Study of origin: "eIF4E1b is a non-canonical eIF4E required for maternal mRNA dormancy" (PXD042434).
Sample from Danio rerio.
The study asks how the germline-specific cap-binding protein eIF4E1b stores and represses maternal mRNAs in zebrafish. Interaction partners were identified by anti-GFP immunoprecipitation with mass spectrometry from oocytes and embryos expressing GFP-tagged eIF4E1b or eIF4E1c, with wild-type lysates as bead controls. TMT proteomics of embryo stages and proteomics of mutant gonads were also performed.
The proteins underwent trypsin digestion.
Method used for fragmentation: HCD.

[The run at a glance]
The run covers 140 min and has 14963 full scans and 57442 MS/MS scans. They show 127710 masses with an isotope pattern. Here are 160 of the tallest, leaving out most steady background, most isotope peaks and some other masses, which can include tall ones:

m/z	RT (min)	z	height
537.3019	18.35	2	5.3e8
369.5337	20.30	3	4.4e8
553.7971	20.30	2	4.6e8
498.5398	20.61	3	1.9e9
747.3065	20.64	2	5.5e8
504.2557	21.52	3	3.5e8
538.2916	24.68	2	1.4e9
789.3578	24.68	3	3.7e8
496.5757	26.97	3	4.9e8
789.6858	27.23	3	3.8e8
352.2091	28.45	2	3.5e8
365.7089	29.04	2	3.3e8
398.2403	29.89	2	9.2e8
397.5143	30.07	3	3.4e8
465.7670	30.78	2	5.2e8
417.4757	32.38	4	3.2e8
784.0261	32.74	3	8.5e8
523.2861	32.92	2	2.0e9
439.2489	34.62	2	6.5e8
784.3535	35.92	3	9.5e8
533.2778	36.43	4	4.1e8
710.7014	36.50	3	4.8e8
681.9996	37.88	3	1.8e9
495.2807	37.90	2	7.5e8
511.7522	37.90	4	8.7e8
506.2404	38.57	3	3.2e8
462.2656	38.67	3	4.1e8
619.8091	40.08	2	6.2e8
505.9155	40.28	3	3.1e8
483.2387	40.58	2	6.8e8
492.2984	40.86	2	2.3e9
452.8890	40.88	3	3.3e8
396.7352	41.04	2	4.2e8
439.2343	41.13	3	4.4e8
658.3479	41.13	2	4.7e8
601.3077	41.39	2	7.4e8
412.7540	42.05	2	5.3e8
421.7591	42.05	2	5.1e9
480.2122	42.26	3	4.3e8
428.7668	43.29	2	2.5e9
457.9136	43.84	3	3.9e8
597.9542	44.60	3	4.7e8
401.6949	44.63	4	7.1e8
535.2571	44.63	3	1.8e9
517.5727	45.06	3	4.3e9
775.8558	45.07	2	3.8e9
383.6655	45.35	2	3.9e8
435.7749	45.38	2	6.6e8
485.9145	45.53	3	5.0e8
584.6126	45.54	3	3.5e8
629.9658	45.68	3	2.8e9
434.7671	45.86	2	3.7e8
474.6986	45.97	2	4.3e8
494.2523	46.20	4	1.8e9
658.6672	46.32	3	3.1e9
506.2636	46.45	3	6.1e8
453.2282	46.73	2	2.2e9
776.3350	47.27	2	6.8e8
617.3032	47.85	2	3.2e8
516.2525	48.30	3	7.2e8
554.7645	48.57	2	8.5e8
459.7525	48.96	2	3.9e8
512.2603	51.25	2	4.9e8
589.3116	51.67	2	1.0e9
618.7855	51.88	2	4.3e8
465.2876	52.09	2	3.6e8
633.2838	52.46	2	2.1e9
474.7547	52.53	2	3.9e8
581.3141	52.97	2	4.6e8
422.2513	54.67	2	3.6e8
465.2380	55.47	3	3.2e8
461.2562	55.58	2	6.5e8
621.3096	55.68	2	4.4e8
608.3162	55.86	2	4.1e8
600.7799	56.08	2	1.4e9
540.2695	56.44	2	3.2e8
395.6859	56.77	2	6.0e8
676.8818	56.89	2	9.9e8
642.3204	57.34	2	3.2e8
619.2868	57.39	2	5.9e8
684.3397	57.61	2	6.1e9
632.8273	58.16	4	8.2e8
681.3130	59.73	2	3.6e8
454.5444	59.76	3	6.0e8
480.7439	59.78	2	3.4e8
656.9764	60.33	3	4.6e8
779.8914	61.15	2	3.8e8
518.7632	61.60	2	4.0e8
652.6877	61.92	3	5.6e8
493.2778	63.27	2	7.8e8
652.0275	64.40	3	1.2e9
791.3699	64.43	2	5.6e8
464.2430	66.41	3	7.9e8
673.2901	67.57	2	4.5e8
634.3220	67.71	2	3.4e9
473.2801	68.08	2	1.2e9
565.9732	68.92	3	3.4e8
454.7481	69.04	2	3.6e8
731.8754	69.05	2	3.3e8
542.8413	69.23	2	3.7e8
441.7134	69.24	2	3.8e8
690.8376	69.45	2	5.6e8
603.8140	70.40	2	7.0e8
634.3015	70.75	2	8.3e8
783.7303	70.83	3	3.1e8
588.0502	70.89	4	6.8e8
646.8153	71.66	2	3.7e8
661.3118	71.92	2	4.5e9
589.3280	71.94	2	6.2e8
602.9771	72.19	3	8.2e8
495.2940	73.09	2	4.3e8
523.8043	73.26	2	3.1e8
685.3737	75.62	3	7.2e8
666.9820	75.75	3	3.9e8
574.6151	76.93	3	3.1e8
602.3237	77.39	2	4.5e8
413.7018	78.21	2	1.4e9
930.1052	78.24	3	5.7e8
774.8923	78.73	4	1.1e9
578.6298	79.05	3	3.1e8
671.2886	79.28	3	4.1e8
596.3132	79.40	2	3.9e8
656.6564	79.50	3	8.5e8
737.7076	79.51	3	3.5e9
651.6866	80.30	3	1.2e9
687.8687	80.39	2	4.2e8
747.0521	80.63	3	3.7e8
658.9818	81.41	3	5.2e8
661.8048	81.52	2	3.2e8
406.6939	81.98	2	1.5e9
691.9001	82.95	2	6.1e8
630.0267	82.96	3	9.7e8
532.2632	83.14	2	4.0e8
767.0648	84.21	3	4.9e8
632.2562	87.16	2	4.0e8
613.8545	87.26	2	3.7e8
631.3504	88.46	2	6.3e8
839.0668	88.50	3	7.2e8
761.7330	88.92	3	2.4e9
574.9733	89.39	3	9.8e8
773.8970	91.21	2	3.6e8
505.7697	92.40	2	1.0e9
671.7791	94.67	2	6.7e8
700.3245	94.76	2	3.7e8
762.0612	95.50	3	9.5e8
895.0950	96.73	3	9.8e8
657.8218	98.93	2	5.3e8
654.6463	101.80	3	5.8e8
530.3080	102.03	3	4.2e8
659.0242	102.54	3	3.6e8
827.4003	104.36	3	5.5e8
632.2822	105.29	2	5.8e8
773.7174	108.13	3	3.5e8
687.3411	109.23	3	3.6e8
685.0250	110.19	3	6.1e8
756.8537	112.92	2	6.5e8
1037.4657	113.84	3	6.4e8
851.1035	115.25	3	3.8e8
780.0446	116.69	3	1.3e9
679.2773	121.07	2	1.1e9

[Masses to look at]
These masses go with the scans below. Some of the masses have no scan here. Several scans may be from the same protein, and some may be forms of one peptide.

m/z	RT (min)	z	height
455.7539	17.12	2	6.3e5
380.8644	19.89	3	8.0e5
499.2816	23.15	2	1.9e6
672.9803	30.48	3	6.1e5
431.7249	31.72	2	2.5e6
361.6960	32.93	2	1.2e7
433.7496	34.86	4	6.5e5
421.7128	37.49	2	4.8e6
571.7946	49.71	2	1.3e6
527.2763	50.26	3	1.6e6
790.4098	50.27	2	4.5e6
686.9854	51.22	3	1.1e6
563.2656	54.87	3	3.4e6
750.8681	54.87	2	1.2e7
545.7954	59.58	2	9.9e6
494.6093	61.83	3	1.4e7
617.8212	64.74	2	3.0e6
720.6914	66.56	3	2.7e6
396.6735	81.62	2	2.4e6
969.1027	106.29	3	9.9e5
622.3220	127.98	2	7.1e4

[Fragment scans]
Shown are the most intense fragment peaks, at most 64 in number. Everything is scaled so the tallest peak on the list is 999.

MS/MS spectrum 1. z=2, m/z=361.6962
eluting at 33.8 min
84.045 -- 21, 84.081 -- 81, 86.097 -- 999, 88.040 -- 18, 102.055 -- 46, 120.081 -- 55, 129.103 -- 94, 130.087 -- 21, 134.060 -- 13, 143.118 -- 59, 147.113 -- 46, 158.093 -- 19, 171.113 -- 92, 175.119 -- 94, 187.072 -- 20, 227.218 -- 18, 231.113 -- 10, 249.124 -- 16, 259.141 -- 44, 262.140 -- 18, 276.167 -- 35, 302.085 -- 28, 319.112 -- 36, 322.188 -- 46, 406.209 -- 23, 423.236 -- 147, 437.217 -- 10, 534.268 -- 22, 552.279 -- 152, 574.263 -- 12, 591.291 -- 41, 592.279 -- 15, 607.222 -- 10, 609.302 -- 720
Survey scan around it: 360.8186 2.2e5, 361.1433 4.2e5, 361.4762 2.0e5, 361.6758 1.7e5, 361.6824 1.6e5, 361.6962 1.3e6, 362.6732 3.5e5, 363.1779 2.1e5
ID: LGGFNSK (leaning)
From: Chromodomain-helicase-DNA-binding protein 4a isoform X1 (chd4a, A0A8M9PRM2), if the peptide is right
Peak identities:
ion	m/z
y1	147.113
y5	552.279
y6	609.302
b2	171.113
y1-18	129.103
y1-17	130.087
y5-18	534.268
y6-18	591.291
y6-17	592.279
a2	143.118
K-17 immonium	84.081
L/I immonium	86.097
F immonium	120.081

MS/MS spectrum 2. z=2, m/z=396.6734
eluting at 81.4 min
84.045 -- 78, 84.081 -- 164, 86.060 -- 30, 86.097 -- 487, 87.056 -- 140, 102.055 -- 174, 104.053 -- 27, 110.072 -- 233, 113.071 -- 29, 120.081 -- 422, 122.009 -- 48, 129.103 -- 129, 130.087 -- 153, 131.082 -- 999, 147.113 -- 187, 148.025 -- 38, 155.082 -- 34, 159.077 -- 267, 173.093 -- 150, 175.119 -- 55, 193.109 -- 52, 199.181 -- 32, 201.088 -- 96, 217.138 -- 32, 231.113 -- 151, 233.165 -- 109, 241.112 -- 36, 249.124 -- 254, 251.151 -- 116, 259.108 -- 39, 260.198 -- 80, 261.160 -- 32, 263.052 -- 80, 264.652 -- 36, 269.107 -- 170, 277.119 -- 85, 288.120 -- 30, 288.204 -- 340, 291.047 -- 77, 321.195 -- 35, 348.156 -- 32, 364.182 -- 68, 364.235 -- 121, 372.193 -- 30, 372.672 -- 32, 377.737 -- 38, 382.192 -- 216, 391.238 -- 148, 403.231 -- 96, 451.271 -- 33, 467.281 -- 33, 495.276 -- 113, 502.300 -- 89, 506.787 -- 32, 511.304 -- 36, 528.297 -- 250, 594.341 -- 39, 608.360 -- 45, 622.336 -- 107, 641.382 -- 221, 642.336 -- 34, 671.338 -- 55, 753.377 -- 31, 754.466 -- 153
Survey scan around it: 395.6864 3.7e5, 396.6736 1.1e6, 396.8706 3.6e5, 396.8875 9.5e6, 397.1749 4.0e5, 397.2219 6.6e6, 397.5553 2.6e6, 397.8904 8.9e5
ID: no peptide assigned

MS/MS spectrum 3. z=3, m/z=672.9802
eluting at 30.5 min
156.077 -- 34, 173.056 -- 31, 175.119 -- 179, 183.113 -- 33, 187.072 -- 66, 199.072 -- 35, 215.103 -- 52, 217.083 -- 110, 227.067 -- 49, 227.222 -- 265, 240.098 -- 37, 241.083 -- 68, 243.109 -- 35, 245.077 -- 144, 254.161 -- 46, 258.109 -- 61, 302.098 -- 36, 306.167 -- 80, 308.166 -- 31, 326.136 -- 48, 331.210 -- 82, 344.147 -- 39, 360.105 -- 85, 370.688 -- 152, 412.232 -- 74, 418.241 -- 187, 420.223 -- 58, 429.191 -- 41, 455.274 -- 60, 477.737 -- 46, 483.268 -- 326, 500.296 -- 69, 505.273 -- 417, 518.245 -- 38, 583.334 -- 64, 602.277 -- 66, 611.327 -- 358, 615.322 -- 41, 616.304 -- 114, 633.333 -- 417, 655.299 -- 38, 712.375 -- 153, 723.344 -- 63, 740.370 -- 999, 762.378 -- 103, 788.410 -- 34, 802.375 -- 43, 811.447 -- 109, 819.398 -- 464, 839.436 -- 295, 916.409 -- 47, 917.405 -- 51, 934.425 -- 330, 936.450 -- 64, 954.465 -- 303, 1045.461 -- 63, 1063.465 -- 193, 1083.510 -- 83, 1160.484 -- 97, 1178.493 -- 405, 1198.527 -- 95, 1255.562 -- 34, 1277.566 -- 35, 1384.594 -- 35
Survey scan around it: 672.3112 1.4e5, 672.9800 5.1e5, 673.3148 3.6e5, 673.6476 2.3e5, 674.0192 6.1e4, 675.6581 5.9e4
ID: RPSAAQEVDEDGEQSSGVR (confident)
From: Probable ATP-dependent RNA helicase DDX47 (ddx47, Q502B4)
Peak identities:
ion	m/z
y1	175.119
y3	331.210
y4	418.241
y5	505.273
y6	633.333
y7	762.378
y8	819.398
y9	934.425
y10	1063.465
y11	1178.493
y12	1277.566
b2	254.161
b4	412.232
b5	483.268
b6	611.327
b6^2	306.167
b7	740.370
b7^2	370.688
b8	839.436
b8^2	420.223
b9	954.465
b9^2	477.737
b10	1083.510
b11	1198.527
b12	1255.562
b13	1384.594
y6-18	615.322
y6-17	616.304
y6-18^2	308.166
y8-17	802.375
y9-18	916.409
y9-17	917.405
y10-18	1045.461
y11-18	1160.484
b7-17	723.344
b9-18	936.450
a5	455.274
a6	583.334
a7	712.375
a8	811.447
DG internal	173.056
GE internal	187.072
VD internal	215.103
DE-28 internal	217.083
DE-18 internal	227.067
QE-18 internal	240.098
DE internal	245.077
QE internal	258.109
EDG internal	302.098
EVD-18 internal	326.136
EVD internal	344.147
DED internal	360.105

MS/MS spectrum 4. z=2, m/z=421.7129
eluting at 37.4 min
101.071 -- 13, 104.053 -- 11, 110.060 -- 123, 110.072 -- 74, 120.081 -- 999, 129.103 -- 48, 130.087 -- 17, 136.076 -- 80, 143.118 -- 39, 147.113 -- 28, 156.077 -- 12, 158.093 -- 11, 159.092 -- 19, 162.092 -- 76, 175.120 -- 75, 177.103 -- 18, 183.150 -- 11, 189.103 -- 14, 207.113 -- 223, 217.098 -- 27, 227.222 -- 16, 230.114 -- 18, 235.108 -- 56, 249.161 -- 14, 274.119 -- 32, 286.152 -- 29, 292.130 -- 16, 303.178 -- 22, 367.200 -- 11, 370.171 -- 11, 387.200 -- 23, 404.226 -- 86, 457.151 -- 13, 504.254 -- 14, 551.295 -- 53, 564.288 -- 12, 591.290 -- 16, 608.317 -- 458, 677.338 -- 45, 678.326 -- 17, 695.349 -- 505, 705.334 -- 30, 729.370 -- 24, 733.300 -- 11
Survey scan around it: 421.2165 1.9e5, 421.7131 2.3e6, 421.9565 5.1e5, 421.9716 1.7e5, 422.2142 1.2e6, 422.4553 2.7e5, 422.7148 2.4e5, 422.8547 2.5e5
ID: FSGFTQR (confident)
From: Cytochrome c oxidase subunit 7A2-like, mitochondrial (cox7a2l, Q7SXI1)
Peak identities:
ion	m/z
y1	175.120
y2	303.178
y3	404.226
y4	551.295
y5	608.317
y6	695.349
b2	235.108
b3	292.130
y1-17	158.093
y2-17	286.152
y3-17	387.200
y5-17	591.290
y6-18	677.338
y6-17	678.326
b2-18	217.098
b3-18	274.119
a2	207.113
TQ internal	230.114
Q immonium	101.071
F immonium	120.081

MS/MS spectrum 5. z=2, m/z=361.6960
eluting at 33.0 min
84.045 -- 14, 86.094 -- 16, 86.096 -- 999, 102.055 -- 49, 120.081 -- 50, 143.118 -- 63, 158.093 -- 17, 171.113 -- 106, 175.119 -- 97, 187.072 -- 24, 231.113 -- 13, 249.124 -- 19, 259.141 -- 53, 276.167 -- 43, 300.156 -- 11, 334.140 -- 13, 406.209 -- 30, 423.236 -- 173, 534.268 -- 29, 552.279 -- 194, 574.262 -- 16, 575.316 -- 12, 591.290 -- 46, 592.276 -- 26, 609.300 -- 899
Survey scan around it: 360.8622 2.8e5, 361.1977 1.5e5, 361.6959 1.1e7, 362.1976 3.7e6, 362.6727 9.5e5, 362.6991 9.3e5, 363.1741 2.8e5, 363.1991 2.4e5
ID: LGGFNSK (leaning)
From: Chromodomain-helicase-DNA-binding protein 4a isoform X1 (chd4a, A0A8M9PRM2), if the peptide is right
Peak identities:
ion	m/z
y5	552.279
y6	609.300
b2	171.113
y5-18	534.268
y6-18	591.290
y6-17	592.276
a2	143.118
L/I immonium	86.096
F immonium	120.081

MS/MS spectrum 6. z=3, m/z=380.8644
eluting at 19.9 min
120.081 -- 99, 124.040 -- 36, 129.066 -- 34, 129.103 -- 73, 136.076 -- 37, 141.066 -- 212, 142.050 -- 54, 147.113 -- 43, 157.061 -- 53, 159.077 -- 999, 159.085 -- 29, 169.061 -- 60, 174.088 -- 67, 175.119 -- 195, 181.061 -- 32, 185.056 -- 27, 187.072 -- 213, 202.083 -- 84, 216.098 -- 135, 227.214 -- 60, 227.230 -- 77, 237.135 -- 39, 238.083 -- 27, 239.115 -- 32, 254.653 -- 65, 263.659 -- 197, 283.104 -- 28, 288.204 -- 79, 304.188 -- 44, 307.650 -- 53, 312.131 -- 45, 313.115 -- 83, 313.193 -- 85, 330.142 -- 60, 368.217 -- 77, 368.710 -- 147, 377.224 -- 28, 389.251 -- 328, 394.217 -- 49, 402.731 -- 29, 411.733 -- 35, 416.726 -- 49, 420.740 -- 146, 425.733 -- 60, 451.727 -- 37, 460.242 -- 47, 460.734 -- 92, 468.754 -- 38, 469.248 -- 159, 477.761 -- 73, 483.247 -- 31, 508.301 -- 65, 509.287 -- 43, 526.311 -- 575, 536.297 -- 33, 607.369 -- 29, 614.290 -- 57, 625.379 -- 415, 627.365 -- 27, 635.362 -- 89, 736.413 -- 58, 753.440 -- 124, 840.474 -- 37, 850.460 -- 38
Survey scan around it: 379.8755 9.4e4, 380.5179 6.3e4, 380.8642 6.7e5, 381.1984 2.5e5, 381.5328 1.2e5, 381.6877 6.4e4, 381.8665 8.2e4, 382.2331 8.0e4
ID: DANSQVHTLR (confident)
From: Formin-like protein 2 isoform X1 (fmnl2a, A0AC58GFM2)
Peak identities:
ion	m/z
y1	175.119
y2	288.204
y3	389.251
y4	526.311
y4^2	263.659
y5	625.379
y5^2	313.193
y6	753.440
y6^2	377.224
y7	840.474
y7^2	420.740
y8^2	477.761
b2	187.072
y4-18	508.301
y4-17	509.287
y4-18^2	254.653
y5-18	607.369
y5-18^2	304.188
y6-17	736.413
y6-18^2	368.217
y6-17^2	368.710
y7-18^2	411.733
y8-18^2	468.754
y8-17^2	469.248
b2-18	169.061
b3-18	283.104
a2	159.077
NS-28 internal	174.088
NS internal	202.083
SQ internal	216.098
VH internal	237.135
HT internal	239.115
NSQ-18 internal	312.131
NSQ internal	330.142

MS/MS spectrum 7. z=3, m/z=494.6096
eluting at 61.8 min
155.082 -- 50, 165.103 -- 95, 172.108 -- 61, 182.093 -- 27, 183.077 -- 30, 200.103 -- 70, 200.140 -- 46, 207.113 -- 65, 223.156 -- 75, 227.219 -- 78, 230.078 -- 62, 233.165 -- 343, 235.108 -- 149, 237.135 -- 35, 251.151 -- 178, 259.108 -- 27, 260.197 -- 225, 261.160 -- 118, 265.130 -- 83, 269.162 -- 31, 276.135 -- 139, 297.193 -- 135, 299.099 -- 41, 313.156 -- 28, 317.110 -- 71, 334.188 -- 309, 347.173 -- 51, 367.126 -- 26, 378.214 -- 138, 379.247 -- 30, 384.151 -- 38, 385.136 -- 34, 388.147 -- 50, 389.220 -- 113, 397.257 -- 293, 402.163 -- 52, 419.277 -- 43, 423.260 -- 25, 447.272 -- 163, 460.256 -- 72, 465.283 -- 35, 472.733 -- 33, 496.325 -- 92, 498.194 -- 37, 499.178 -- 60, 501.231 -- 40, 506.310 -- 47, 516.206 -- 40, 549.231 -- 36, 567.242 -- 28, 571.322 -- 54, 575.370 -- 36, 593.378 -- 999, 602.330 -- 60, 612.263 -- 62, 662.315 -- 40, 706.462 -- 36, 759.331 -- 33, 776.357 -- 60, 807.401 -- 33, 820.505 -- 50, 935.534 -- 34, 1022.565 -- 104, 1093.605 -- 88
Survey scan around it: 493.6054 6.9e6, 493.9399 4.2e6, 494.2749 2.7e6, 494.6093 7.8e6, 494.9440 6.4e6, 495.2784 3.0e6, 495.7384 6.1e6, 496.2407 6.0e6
ID: IFQASDNIPVHLK (confident)
From: Cytochrome c oxidase subunit 7A2-like, mitochondrial (cox7a2l, Q7SXI1)
Peak identities:
ion	m/z
y2	260.197
y3	397.257
y4	496.325
y5	593.378
y5^2	297.193
y6	706.462
y7	820.505
y8	935.534
y9	1022.565
y10	1093.605
b2	261.160
b3	389.220
b4	460.256
b6	662.315
b7	776.357
y3-18	379.247
y11-18^2	602.330
b7-17	759.331
a2	233.165
QA-28 internal	172.108
QA internal	200.103
HL-28 internal	223.156
DN internal	230.078
VH internal	237.135
HL internal	251.151
FQ internal	276.135
SDN-18 internal	299.099
SDN internal	317.110
PVH internal	334.188
FQA internal	347.173
ASDN internal	388.147
QASD internal	402.163
IPVH internal	447.272

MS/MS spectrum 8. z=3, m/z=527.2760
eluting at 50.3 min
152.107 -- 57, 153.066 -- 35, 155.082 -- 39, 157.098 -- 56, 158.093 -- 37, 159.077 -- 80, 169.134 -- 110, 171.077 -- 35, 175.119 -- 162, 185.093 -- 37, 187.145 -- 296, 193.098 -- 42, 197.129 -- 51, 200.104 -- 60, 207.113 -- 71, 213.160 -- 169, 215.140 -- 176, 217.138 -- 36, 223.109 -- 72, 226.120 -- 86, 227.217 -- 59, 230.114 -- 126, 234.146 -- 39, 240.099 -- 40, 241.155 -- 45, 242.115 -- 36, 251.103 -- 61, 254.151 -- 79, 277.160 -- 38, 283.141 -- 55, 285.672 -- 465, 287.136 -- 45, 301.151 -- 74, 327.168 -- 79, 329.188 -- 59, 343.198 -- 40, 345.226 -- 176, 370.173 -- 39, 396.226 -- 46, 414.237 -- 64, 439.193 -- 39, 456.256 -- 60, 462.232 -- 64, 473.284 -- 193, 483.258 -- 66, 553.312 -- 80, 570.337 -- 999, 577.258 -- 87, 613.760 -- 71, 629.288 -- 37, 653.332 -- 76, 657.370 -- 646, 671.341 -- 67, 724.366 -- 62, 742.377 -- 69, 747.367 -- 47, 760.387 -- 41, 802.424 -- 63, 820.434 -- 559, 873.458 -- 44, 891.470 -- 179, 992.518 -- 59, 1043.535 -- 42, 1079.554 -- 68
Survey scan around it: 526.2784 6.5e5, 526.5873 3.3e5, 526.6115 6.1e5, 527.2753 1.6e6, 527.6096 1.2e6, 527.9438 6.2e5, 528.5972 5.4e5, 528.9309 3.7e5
ID: LTGAASSTAYSPQGLR (confident)
From: Cytochrome c oxidase subunit 7A2-like, mitochondrial (cox7a2l, Q7SXI1)
Peak identities:
ion	m/z
y1	175.119
y3	345.226
y4	473.284
y5	570.337
y5^2	285.672
y6	657.370
y6^2	329.188
y7	820.434
y8	891.470
y9	992.518
y10	1079.554
b2	215.140
b4	343.198
b5	414.237
b9	760.387
y1-17	158.093
y4-17	456.256
y5-17	553.312
y5-17^2	277.160
y7-18	802.424
y8-18	873.458
b2-18	197.129
b3-18	254.151
b5-18	396.226
b6-18	483.258
b8-18	671.341
b9-18	742.377
a2	187.145
SP-28 internal	157.098
TG internal	159.077
SP internal	185.093
GAA internal	200.104
YS-28 internal	223.109
PQ internal	226.120
TGA internal	230.114
YS internal	251.103
PQG internal	283.141
GAAS internal	287.136
TGAA internal	301.151
SPQG internal	370.173

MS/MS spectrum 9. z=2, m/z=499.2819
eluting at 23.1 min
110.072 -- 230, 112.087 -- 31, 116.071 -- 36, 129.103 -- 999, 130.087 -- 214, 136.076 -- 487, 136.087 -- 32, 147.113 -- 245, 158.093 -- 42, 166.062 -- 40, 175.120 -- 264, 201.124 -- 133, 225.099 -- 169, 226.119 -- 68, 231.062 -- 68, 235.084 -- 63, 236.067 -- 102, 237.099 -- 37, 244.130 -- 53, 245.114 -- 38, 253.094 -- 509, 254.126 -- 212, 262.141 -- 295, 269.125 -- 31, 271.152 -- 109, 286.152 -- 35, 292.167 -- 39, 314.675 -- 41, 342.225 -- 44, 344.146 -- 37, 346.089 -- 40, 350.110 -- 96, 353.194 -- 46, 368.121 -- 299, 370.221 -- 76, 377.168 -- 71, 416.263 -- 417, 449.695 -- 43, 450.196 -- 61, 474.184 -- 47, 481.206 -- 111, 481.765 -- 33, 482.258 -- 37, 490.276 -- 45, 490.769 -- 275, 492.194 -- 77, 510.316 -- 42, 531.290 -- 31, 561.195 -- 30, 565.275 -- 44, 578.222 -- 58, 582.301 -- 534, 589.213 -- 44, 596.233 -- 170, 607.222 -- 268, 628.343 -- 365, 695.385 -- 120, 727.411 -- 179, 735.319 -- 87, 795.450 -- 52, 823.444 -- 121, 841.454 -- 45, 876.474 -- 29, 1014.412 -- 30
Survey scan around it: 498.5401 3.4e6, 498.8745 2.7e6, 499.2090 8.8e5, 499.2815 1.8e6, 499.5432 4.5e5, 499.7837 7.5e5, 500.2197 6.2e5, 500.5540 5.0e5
ID: NRVPDLQR (confident)
From: Cytochrome c oxidase subunit 7A2-like, mitochondrial (cox7a2l, Q7SXI1)
Peak identities:
ion	m/z
y1	175.120
y3	416.263
y4	531.290
y5	628.343
y5^2	314.675
y6	727.411
b2	271.152
b3	370.221
b5	582.301
b6	695.385
b7	823.444
y1-17	158.093
y2-17	286.152
b2-17	254.126
b3-17	353.194
b5-17	565.275
a3	342.225
a7	795.450
p-18^2	490.276
p-17^2	490.769
R-17 immonium	112.087

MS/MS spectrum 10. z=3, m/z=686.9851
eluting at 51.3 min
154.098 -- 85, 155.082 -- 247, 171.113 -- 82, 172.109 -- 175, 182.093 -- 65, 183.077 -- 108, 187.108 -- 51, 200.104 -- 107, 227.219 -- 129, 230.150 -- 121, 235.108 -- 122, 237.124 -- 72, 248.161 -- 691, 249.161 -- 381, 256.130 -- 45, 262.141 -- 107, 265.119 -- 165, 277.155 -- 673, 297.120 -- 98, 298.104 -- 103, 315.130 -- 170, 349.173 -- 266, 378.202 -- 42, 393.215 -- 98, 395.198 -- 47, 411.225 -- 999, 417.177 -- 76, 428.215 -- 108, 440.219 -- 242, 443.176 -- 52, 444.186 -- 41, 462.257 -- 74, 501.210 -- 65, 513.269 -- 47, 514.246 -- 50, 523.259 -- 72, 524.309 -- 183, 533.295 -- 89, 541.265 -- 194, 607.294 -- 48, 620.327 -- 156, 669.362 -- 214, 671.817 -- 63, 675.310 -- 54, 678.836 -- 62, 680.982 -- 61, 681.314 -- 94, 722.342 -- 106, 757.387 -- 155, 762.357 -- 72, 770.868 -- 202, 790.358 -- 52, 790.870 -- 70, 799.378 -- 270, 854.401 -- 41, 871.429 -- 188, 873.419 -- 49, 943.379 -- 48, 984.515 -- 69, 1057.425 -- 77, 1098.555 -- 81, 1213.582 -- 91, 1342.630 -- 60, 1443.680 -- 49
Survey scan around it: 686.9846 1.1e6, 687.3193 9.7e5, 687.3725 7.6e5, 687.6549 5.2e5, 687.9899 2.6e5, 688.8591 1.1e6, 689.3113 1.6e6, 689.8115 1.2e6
ID: QADFGPTEDNINHSAISDK (confident)
From: Ribosome-binding factor A (rbfa, F1QXS7)
Peak identities:
ion	m/z
y2	262.141
y3	349.173
y4	462.257
y5	533.295
y6	620.327
y7	757.387
y8	871.429
y9	984.515
y10	1098.555
y11	1213.582
y11^2	607.294
y12	1342.630
y12^2	671.817
y13	1443.680
y13^2	722.342
y14^2	770.868
y15^2	799.378
b2	200.104
b3	315.130
y8-17	854.401
y10-17^2	541.265
y14-17^2	762.357
y15-17^2	790.870
b2-18	182.093
b2-17	183.077
b3-18	297.120
b3-17	298.104
b4-18	444.186
b5-18	501.210
b9-18	943.379
b10-18	1057.425
a2	172.109
p-18^3	680.982
p-17^3	681.314
GP internal	155.082
GPT internal	256.130
DFGP internal	417.177
PTED internal	443.176

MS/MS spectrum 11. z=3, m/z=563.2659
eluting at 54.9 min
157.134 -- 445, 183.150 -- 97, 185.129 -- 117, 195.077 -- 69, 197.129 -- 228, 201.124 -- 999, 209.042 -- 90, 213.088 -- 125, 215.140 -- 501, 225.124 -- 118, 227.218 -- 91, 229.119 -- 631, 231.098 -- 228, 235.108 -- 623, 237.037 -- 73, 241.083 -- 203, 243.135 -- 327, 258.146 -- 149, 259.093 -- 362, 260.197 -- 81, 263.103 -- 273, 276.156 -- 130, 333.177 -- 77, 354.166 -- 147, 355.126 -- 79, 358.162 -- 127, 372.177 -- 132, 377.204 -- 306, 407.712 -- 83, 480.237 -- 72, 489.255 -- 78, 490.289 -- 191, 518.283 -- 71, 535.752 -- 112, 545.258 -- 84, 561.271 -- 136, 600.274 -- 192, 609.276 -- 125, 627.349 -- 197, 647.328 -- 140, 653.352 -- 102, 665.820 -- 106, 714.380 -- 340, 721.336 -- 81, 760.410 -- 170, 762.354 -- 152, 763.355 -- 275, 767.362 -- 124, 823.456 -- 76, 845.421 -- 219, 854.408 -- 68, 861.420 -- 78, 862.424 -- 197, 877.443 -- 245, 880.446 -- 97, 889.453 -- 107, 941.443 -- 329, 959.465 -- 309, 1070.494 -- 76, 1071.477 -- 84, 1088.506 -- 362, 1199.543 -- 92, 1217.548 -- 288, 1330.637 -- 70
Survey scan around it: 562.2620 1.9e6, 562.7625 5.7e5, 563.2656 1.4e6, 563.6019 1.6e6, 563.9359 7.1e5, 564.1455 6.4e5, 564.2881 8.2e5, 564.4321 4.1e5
ID: VEELEENMSHLTEK (confident)
From: Formin-like protein 2 isoform X1 (fmnl2a, A0AC58GFM2)
Peak identities:
ion	m/z
y2	276.156
y3	377.204
y4	490.289
y5	627.349
y6	714.380
y7	845.421
y8	959.465
y8^2	480.237
y9	1088.506
y10	1217.548
y10^2	609.276
y11	1330.637
y11^2	665.820
b2	229.119
b3	358.162
y2-18	258.146
y9-18	1070.494
y9-17	1071.477
y9-18^2	535.752
y10-18	1199.543
y10-18^2	600.274
y12-18^2	721.336
a2	201.124
LT-18 internal	197.129
TE-18 internal	213.088
LT internal	215.140
EL-18 internal	225.124
TE internal	231.098
EE-18 internal	241.083
EL internal	243.135
EE internal	259.093
EEL-18 internal	354.166
EEL internal	372.177

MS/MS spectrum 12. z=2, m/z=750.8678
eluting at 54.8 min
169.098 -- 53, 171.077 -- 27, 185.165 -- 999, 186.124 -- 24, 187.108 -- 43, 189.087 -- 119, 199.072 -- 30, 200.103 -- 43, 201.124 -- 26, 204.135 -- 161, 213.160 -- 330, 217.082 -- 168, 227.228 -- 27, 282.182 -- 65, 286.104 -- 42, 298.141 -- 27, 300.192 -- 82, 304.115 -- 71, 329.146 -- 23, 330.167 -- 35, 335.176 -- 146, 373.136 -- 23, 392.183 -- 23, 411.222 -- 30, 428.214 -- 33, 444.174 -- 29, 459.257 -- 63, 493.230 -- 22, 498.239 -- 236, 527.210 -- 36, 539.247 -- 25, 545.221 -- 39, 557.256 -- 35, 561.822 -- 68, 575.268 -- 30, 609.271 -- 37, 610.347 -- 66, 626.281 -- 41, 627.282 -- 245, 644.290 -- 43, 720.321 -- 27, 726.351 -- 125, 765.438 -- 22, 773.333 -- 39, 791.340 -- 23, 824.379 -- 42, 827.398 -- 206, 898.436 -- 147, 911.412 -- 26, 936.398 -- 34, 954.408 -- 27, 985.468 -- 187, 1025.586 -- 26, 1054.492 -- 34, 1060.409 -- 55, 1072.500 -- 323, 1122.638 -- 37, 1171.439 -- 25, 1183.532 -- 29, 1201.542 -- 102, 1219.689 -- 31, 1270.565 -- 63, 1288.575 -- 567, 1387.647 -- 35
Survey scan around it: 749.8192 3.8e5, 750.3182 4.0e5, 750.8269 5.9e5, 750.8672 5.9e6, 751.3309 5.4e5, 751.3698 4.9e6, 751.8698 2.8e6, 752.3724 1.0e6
ID: LVSESSATVEYMGK (confident)
From: Cytochrome c oxidase subunit 7A2-like, mitochondrial (cox7a2l, Q7SXI1)
Peak identities:
ion	m/z
y2	204.135
y3	335.176
y4	498.239
y5	627.282
y6	726.351
y7	827.398
y8	898.436
y9	985.468
y10	1072.500
y11	1201.542
y12	1288.575
y13	1387.647
b2	213.160
b3	300.192
y2-18	186.124
y2-17	187.108
y5-18	609.271
y10-18	1054.492
y11-18	1183.532
y12-18	1270.565
b3-18	282.182
b4-18	411.222
a2	185.165
SE-28 internal	189.087
SE-18 internal	199.072
TV internal	201.124
SE internal	217.082
SES-18 internal	286.104
SES internal	304.115
TVE internal	330.167
VEY internal	392.183
TVEY internal	493.230

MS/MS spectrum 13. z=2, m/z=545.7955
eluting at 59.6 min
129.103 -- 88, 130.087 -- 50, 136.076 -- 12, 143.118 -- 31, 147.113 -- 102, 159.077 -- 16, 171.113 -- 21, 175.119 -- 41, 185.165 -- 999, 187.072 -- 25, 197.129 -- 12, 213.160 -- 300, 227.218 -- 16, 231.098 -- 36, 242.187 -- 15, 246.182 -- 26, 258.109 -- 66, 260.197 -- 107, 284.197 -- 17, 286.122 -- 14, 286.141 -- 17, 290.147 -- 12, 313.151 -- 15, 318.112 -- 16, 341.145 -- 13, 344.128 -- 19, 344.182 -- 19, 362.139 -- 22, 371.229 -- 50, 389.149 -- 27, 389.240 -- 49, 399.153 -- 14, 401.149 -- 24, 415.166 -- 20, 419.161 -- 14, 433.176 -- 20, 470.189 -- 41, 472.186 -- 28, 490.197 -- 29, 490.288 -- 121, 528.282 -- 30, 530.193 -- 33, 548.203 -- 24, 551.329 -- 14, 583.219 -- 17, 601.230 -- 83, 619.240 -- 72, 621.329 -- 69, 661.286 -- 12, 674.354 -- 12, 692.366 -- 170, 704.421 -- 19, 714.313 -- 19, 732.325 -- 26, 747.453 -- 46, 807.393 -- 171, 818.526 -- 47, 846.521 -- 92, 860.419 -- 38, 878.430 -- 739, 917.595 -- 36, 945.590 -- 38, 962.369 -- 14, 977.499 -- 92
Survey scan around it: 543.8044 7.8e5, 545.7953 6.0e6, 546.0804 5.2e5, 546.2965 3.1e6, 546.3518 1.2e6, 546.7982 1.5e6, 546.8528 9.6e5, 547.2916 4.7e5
ID: LVADAMTELK (confident)
From: Malate dehydrogenase (mdh2, Q7T334)
Peak identities:
ion	m/z
y1	147.113
y2	260.197
y3	389.240
y4	490.288
y5	621.329
y6	692.366
y7	807.393
y8	878.430
y9	977.499
b2	213.160
b3	284.197
y1-18	129.103
y1-17	130.087
y2-18	242.187
y3-18	371.229
y6-18	674.354
y8-18	860.419
a2	185.165
VA-28 internal	143.118
AD-28 internal	159.077
VA internal	171.113
AD internal	187.072
TE internal	231.098
ADA internal	258.109
VAD internal	286.141
DAM internal	318.112
MTE-18 internal	344.128
TEL internal	344.182
MTE internal	362.139
ADAM internal	389.149
DAMT internal	419.161
AMTE internal	433.176

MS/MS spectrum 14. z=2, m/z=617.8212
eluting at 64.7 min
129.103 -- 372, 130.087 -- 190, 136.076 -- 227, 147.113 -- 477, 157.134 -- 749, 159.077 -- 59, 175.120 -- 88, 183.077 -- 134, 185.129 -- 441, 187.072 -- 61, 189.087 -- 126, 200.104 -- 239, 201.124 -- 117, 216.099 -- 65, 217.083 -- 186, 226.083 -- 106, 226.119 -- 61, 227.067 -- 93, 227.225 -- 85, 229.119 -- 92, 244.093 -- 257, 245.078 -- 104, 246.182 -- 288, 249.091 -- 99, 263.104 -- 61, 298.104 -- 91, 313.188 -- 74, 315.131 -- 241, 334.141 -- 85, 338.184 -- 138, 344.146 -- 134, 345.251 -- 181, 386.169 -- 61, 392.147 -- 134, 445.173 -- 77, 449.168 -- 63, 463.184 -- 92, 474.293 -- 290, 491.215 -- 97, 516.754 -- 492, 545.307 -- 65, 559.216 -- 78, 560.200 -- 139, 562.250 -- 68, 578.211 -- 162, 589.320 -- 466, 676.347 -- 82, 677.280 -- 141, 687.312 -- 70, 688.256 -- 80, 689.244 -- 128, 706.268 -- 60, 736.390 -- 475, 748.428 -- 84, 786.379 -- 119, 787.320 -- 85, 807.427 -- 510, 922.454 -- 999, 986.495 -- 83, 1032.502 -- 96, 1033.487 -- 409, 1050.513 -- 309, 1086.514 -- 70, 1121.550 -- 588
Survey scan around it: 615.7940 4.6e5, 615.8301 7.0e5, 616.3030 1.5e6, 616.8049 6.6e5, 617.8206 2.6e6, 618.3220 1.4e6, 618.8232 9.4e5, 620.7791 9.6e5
ID: IAQDAFDEVVK (confident)
From: Formin-like protein 2 isoform X1 (fmnl2a, A0AC58GFM2)
Peak identities:
ion	m/z
y1	147.113
y2	246.182
y3	345.251
y4	474.293
y5	589.320
y6	736.390
y7	807.427
y8	922.454
y9	1050.513
y10	1121.550
b2	185.129
b3	313.188
y1-18	129.103
y1-17	130.087
y9-18	1032.502
y9-17	1033.487
y9-18^2	516.754
a2	157.134
DA-28 internal	159.077
DA internal	187.072
AQ internal	200.104
EV-28 internal	201.124
QD-28 internal	216.099
DE-28 internal	217.083
DE-18 internal	227.067
EV internal	229.119
QD internal	244.093
DE internal	245.078
FD internal	263.104
AQD internal	315.131
DAF internal	334.141
DEV internal	344.146
AQDA internal	386.169
FDE internal	392.147
DAFD internal	449.168
AFDE internal	463.184
FDEV internal	491.215

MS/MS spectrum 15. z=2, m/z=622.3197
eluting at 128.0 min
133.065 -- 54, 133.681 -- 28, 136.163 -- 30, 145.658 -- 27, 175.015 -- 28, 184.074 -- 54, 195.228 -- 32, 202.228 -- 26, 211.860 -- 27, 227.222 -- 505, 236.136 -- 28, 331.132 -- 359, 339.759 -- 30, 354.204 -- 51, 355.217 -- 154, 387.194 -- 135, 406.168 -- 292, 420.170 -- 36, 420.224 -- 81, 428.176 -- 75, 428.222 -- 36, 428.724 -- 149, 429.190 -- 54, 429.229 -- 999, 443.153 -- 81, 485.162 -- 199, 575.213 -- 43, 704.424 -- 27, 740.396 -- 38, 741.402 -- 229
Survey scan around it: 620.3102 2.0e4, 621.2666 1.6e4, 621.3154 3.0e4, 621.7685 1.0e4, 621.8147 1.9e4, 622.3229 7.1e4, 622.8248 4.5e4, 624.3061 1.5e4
ID: no reliable match

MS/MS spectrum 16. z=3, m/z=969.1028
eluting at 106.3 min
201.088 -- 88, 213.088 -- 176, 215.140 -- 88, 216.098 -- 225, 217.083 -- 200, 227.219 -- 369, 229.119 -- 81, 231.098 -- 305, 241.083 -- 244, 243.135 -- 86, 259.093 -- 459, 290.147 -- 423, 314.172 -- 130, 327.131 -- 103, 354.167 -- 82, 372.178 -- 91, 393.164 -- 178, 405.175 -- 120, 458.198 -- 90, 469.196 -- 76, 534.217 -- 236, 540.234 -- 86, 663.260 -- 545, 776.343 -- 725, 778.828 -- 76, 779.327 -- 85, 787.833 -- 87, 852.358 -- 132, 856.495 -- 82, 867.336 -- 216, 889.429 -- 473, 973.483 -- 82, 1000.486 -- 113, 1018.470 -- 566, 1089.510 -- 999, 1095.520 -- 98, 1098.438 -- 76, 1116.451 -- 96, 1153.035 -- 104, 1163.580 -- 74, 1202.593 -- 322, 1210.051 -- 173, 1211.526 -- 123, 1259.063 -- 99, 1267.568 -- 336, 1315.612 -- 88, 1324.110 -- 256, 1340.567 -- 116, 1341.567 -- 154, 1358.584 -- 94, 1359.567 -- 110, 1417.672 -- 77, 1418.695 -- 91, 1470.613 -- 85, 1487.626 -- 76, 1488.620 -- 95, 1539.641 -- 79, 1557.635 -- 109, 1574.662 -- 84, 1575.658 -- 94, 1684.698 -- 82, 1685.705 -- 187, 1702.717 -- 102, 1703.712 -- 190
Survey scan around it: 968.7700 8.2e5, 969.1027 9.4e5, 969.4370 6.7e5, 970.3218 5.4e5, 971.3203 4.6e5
ID: EELDNDEDRLEESQ(+0.98)IAELLEEDDR (fairly confident)
From: Ribosome-binding factor A (rbfa, F1QXS7)
Peak identities:
ion	m/z
y2	290.147
y3	405.175
y4	534.217
y5	663.260
y6	776.343
y7	889.429
y8	1018.470
y9	1089.510
y10	1202.593
y12	1418.695
y16^2	973.483
y18^2	1095.520
y19^2	1153.035
y20^2	1210.051
y21^2	1267.568
y22^2	1324.110
b2	259.093
b3	372.178
b9	1116.451
b11	1358.584
b12	1487.626
b13	1574.662
b13^2	787.833
b14	1703.712
b14^2	852.358
y21-17^2	1259.063
y22-17^2	1315.612
b2-18	241.083
b3-18	354.167
b4-18	469.196
b9-18	1098.438
b10-18	1211.526
b11-18	1340.567
b11-17	1341.567
b12-17	1470.613
b13-17	1557.635
b13-18^2	778.828
b13-17^2	779.327
b14-18	1685.705
a2	231.098
AE internal	201.088
EL-28 internal	215.140
ES internal	217.083
LD internal	229.119
EL internal	243.135
Q(+0.98)IA internal	314.172
b12 13C	1488.620
b13 13C	1575.658

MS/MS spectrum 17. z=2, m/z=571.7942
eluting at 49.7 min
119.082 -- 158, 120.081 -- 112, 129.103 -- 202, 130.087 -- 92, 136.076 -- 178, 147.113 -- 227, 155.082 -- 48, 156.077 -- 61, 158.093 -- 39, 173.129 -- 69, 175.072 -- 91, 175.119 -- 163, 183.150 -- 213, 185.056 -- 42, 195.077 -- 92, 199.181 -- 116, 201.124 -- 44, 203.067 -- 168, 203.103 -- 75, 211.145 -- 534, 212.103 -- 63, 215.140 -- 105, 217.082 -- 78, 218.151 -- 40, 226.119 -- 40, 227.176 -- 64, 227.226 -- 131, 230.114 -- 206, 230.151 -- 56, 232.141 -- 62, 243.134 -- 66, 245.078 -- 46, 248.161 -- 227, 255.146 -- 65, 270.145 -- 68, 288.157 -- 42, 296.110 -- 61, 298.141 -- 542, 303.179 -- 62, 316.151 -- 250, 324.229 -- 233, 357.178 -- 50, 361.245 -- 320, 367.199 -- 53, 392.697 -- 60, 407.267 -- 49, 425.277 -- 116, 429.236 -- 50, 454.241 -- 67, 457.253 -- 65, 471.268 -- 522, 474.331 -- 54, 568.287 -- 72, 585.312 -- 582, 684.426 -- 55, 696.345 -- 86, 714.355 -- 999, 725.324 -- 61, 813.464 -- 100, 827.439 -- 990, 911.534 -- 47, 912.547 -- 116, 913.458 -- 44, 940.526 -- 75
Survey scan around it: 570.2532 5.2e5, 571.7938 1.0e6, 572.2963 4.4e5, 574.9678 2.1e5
ID: DSIIENPAAGR (confident)
From: Ribosome-binding factor A (rbfa, F1QXS7)
Peak identities:
ion	m/z
y1	175.119
y2	232.141
y3	303.179
y5	471.268
y6	585.312
y7	714.355
y8	827.439
y9	940.526
b2	203.067
b3	316.151
b4	429.236
y1-17	158.093
y5-17	454.241
y6-17	568.287
y7-18	696.345
b2-18	185.056
b3-18	298.141
a2	175.072
a3	288.157
SI-28 internal	173.129
II-28 internal	199.181
SI internal	201.124
NP internal	212.103
IE-28 internal	215.140
II internal	227.176
IE internal	243.134
IEN internal	357.178

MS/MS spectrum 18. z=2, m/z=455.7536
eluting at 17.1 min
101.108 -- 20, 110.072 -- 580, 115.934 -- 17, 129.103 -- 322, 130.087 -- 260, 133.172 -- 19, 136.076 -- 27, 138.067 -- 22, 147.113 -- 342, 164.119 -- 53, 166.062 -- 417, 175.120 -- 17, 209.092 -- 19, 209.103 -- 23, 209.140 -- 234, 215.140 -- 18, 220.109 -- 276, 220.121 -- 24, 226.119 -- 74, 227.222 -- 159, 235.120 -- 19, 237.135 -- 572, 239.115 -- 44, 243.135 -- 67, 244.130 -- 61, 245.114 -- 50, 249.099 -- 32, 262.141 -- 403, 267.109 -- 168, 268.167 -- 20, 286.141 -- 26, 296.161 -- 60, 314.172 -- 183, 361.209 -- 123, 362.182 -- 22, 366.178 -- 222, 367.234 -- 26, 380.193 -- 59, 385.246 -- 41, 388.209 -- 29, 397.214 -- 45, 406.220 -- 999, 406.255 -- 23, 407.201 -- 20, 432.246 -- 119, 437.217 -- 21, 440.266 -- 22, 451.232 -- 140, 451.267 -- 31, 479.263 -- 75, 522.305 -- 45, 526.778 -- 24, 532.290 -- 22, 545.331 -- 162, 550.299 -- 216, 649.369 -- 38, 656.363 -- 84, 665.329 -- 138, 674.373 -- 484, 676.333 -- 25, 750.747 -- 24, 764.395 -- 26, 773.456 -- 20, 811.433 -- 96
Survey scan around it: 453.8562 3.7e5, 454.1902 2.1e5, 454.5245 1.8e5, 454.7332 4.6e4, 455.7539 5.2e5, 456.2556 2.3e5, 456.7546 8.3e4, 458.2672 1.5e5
ID: VHELAVDK (confident)
From: Intermembrane lipid transfer protein VPS13C isoform X1 (vps13c, A0A8M9P9K9)
Peak identities:
ion	m/z
y1	147.113
y2	262.141
y3	361.209
y4	432.246
y5	545.331
y6	674.373
y7	811.433
y7^2	406.220
b2	237.135
b3	366.178
b4	479.263
b5	550.299
b6	649.369
b7	764.395
y1-18	129.103
y1-17	130.087
y2-18	244.130
y2-17	245.114
y6-18	656.363
y7-18^2	397.214
b5-18	532.290
a2	209.140
a4	451.267
a5	522.305
EL-28 internal	215.140
HE-28 internal	239.115
EL internal	243.135
HE-18 internal	249.099
HE internal	267.109
AVD internal	286.141
ELA-18 internal	296.161
ELA internal	314.172
HEL-18 internal	362.182
HEL internal	380.193
HELA internal	451.232
K immonium	101.108
H immonium	110.072

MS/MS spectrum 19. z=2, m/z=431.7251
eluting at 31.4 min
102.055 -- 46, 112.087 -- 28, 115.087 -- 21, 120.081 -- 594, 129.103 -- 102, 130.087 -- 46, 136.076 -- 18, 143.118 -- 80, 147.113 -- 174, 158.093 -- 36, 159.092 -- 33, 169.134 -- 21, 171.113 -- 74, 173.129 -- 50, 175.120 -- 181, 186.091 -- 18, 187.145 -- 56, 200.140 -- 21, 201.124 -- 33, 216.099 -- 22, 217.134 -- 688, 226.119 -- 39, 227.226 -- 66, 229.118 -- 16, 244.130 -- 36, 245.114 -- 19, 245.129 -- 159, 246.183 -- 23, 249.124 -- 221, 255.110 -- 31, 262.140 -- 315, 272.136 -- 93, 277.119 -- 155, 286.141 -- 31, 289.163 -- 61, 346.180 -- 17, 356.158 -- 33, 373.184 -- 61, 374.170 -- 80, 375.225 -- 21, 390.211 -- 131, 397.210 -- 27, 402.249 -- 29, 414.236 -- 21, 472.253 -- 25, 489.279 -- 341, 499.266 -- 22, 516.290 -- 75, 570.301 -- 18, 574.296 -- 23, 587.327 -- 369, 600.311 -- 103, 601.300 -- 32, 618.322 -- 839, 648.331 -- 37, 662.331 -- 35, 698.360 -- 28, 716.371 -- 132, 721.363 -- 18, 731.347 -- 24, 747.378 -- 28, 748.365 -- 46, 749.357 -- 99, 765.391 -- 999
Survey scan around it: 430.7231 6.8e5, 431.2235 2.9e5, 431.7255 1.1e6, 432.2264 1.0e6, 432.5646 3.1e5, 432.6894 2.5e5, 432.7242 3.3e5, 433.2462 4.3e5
ID: unidentified

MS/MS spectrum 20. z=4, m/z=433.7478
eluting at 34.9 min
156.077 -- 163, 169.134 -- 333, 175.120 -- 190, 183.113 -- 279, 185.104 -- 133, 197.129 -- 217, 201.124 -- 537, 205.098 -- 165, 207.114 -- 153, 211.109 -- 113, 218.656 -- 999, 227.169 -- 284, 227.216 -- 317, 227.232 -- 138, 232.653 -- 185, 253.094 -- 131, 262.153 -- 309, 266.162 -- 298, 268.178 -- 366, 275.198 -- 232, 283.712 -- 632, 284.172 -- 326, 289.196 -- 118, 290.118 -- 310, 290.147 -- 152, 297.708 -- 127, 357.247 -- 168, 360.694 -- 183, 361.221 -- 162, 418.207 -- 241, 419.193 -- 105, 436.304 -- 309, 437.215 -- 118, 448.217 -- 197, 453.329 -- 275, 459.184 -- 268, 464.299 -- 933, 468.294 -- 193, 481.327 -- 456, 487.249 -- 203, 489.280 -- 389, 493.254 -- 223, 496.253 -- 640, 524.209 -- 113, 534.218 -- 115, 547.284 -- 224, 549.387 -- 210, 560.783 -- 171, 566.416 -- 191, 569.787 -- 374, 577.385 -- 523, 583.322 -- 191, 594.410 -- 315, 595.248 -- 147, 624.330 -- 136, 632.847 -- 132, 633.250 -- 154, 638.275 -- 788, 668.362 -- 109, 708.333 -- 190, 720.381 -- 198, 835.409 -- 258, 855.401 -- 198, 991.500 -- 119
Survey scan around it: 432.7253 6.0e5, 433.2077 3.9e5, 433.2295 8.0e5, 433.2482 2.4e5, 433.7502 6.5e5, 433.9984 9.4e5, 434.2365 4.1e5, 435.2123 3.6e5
ID: KRPVLFGVDHDALHK (confident)
From: Ribosome-binding factor A (rbfa, F1QXS7)
Peak identities:
ion	m/z
y2	284.172
y4	468.294
y5	583.322
y6	720.381
y6^2	360.694
y7	835.409
y7^2	418.207
y9	991.500
y9^2	496.253
y10^2	569.787
b4	481.327
b5	594.410
b5^2	297.708
b11^2	632.847
b12^2	668.362
y2-18	266.162
y9-18^2	487.249
y10-18^2	560.783
b2-17	268.178
b4-17	464.299
b4-17^2	232.653
b5-17	577.385
b5-17^2	289.196
b11-17^2	624.330
a4	453.329
a5	566.416
FGVD internal	419.193
HDAL internal	437.215

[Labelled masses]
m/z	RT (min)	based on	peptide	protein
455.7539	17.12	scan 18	VHELAVDK	vps13c
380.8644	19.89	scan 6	DANSQVHTLR	fmnl2a
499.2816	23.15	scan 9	NRVPDLQR	cox7a2l
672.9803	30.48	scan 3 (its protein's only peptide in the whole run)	RPSAAQEVDEDGEQSSGVR	ddx47 (rests on one peptide)
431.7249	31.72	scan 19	no label	-
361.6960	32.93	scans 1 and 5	LGGFNSK (uncertain)	chd4a, if the peptide is right
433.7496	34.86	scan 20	KRPVLFGVDHDALHK	rbfa
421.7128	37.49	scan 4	FSGFTQR	cox7a2l
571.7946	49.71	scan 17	DSIIENPAAGR	rbfa
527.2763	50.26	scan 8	LTGAASSTAYSPQGLR	cox7a2l
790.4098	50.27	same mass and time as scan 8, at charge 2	LTGAASSTAYSPQGLR	cox7a2l
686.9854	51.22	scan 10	QADFGPTEDNINHSAISDK	rbfa
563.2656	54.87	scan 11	VEELEENMSHLTEK	fmnl2a
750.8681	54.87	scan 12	LVSESSATVEYMGK	cox7a2l
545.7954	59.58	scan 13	LVADAMTELK	mdh2
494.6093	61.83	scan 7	IFQASDNIPVHLK	cox7a2l
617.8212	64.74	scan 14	IAQDAFDEVVK	fmnl2a
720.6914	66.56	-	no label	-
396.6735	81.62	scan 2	no label	-
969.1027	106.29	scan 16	EELDNDEDRLEESQ(+0.98)IAELLEEDDR	rbfa
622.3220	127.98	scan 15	no label	-

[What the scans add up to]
- Scans 4, 7, 8, 9 and 12: 5 peptides of Cytochrome c oxidase subunit 7A2-like, mitochondrial (cox7a2l, Q7SXI1). These scans cover residues 5-27 and 45-79 of its 115 residues.
- Scans 6, 11 and 14: 3 peptides of Formin-like protein 2 isoform X1 (fmnl2a, A0AC58GFM2). These scans cover residues 421-434, 469-478 and 976-986 of its 1121 residues.
- Scans 10, 16, 17 and 20: 4 peptides of Ribosome-binding factor A (rbfa, F1QXS7). These scans cover residues 211-229, 242-256, 269-279 and 326-349 of its 351 residues.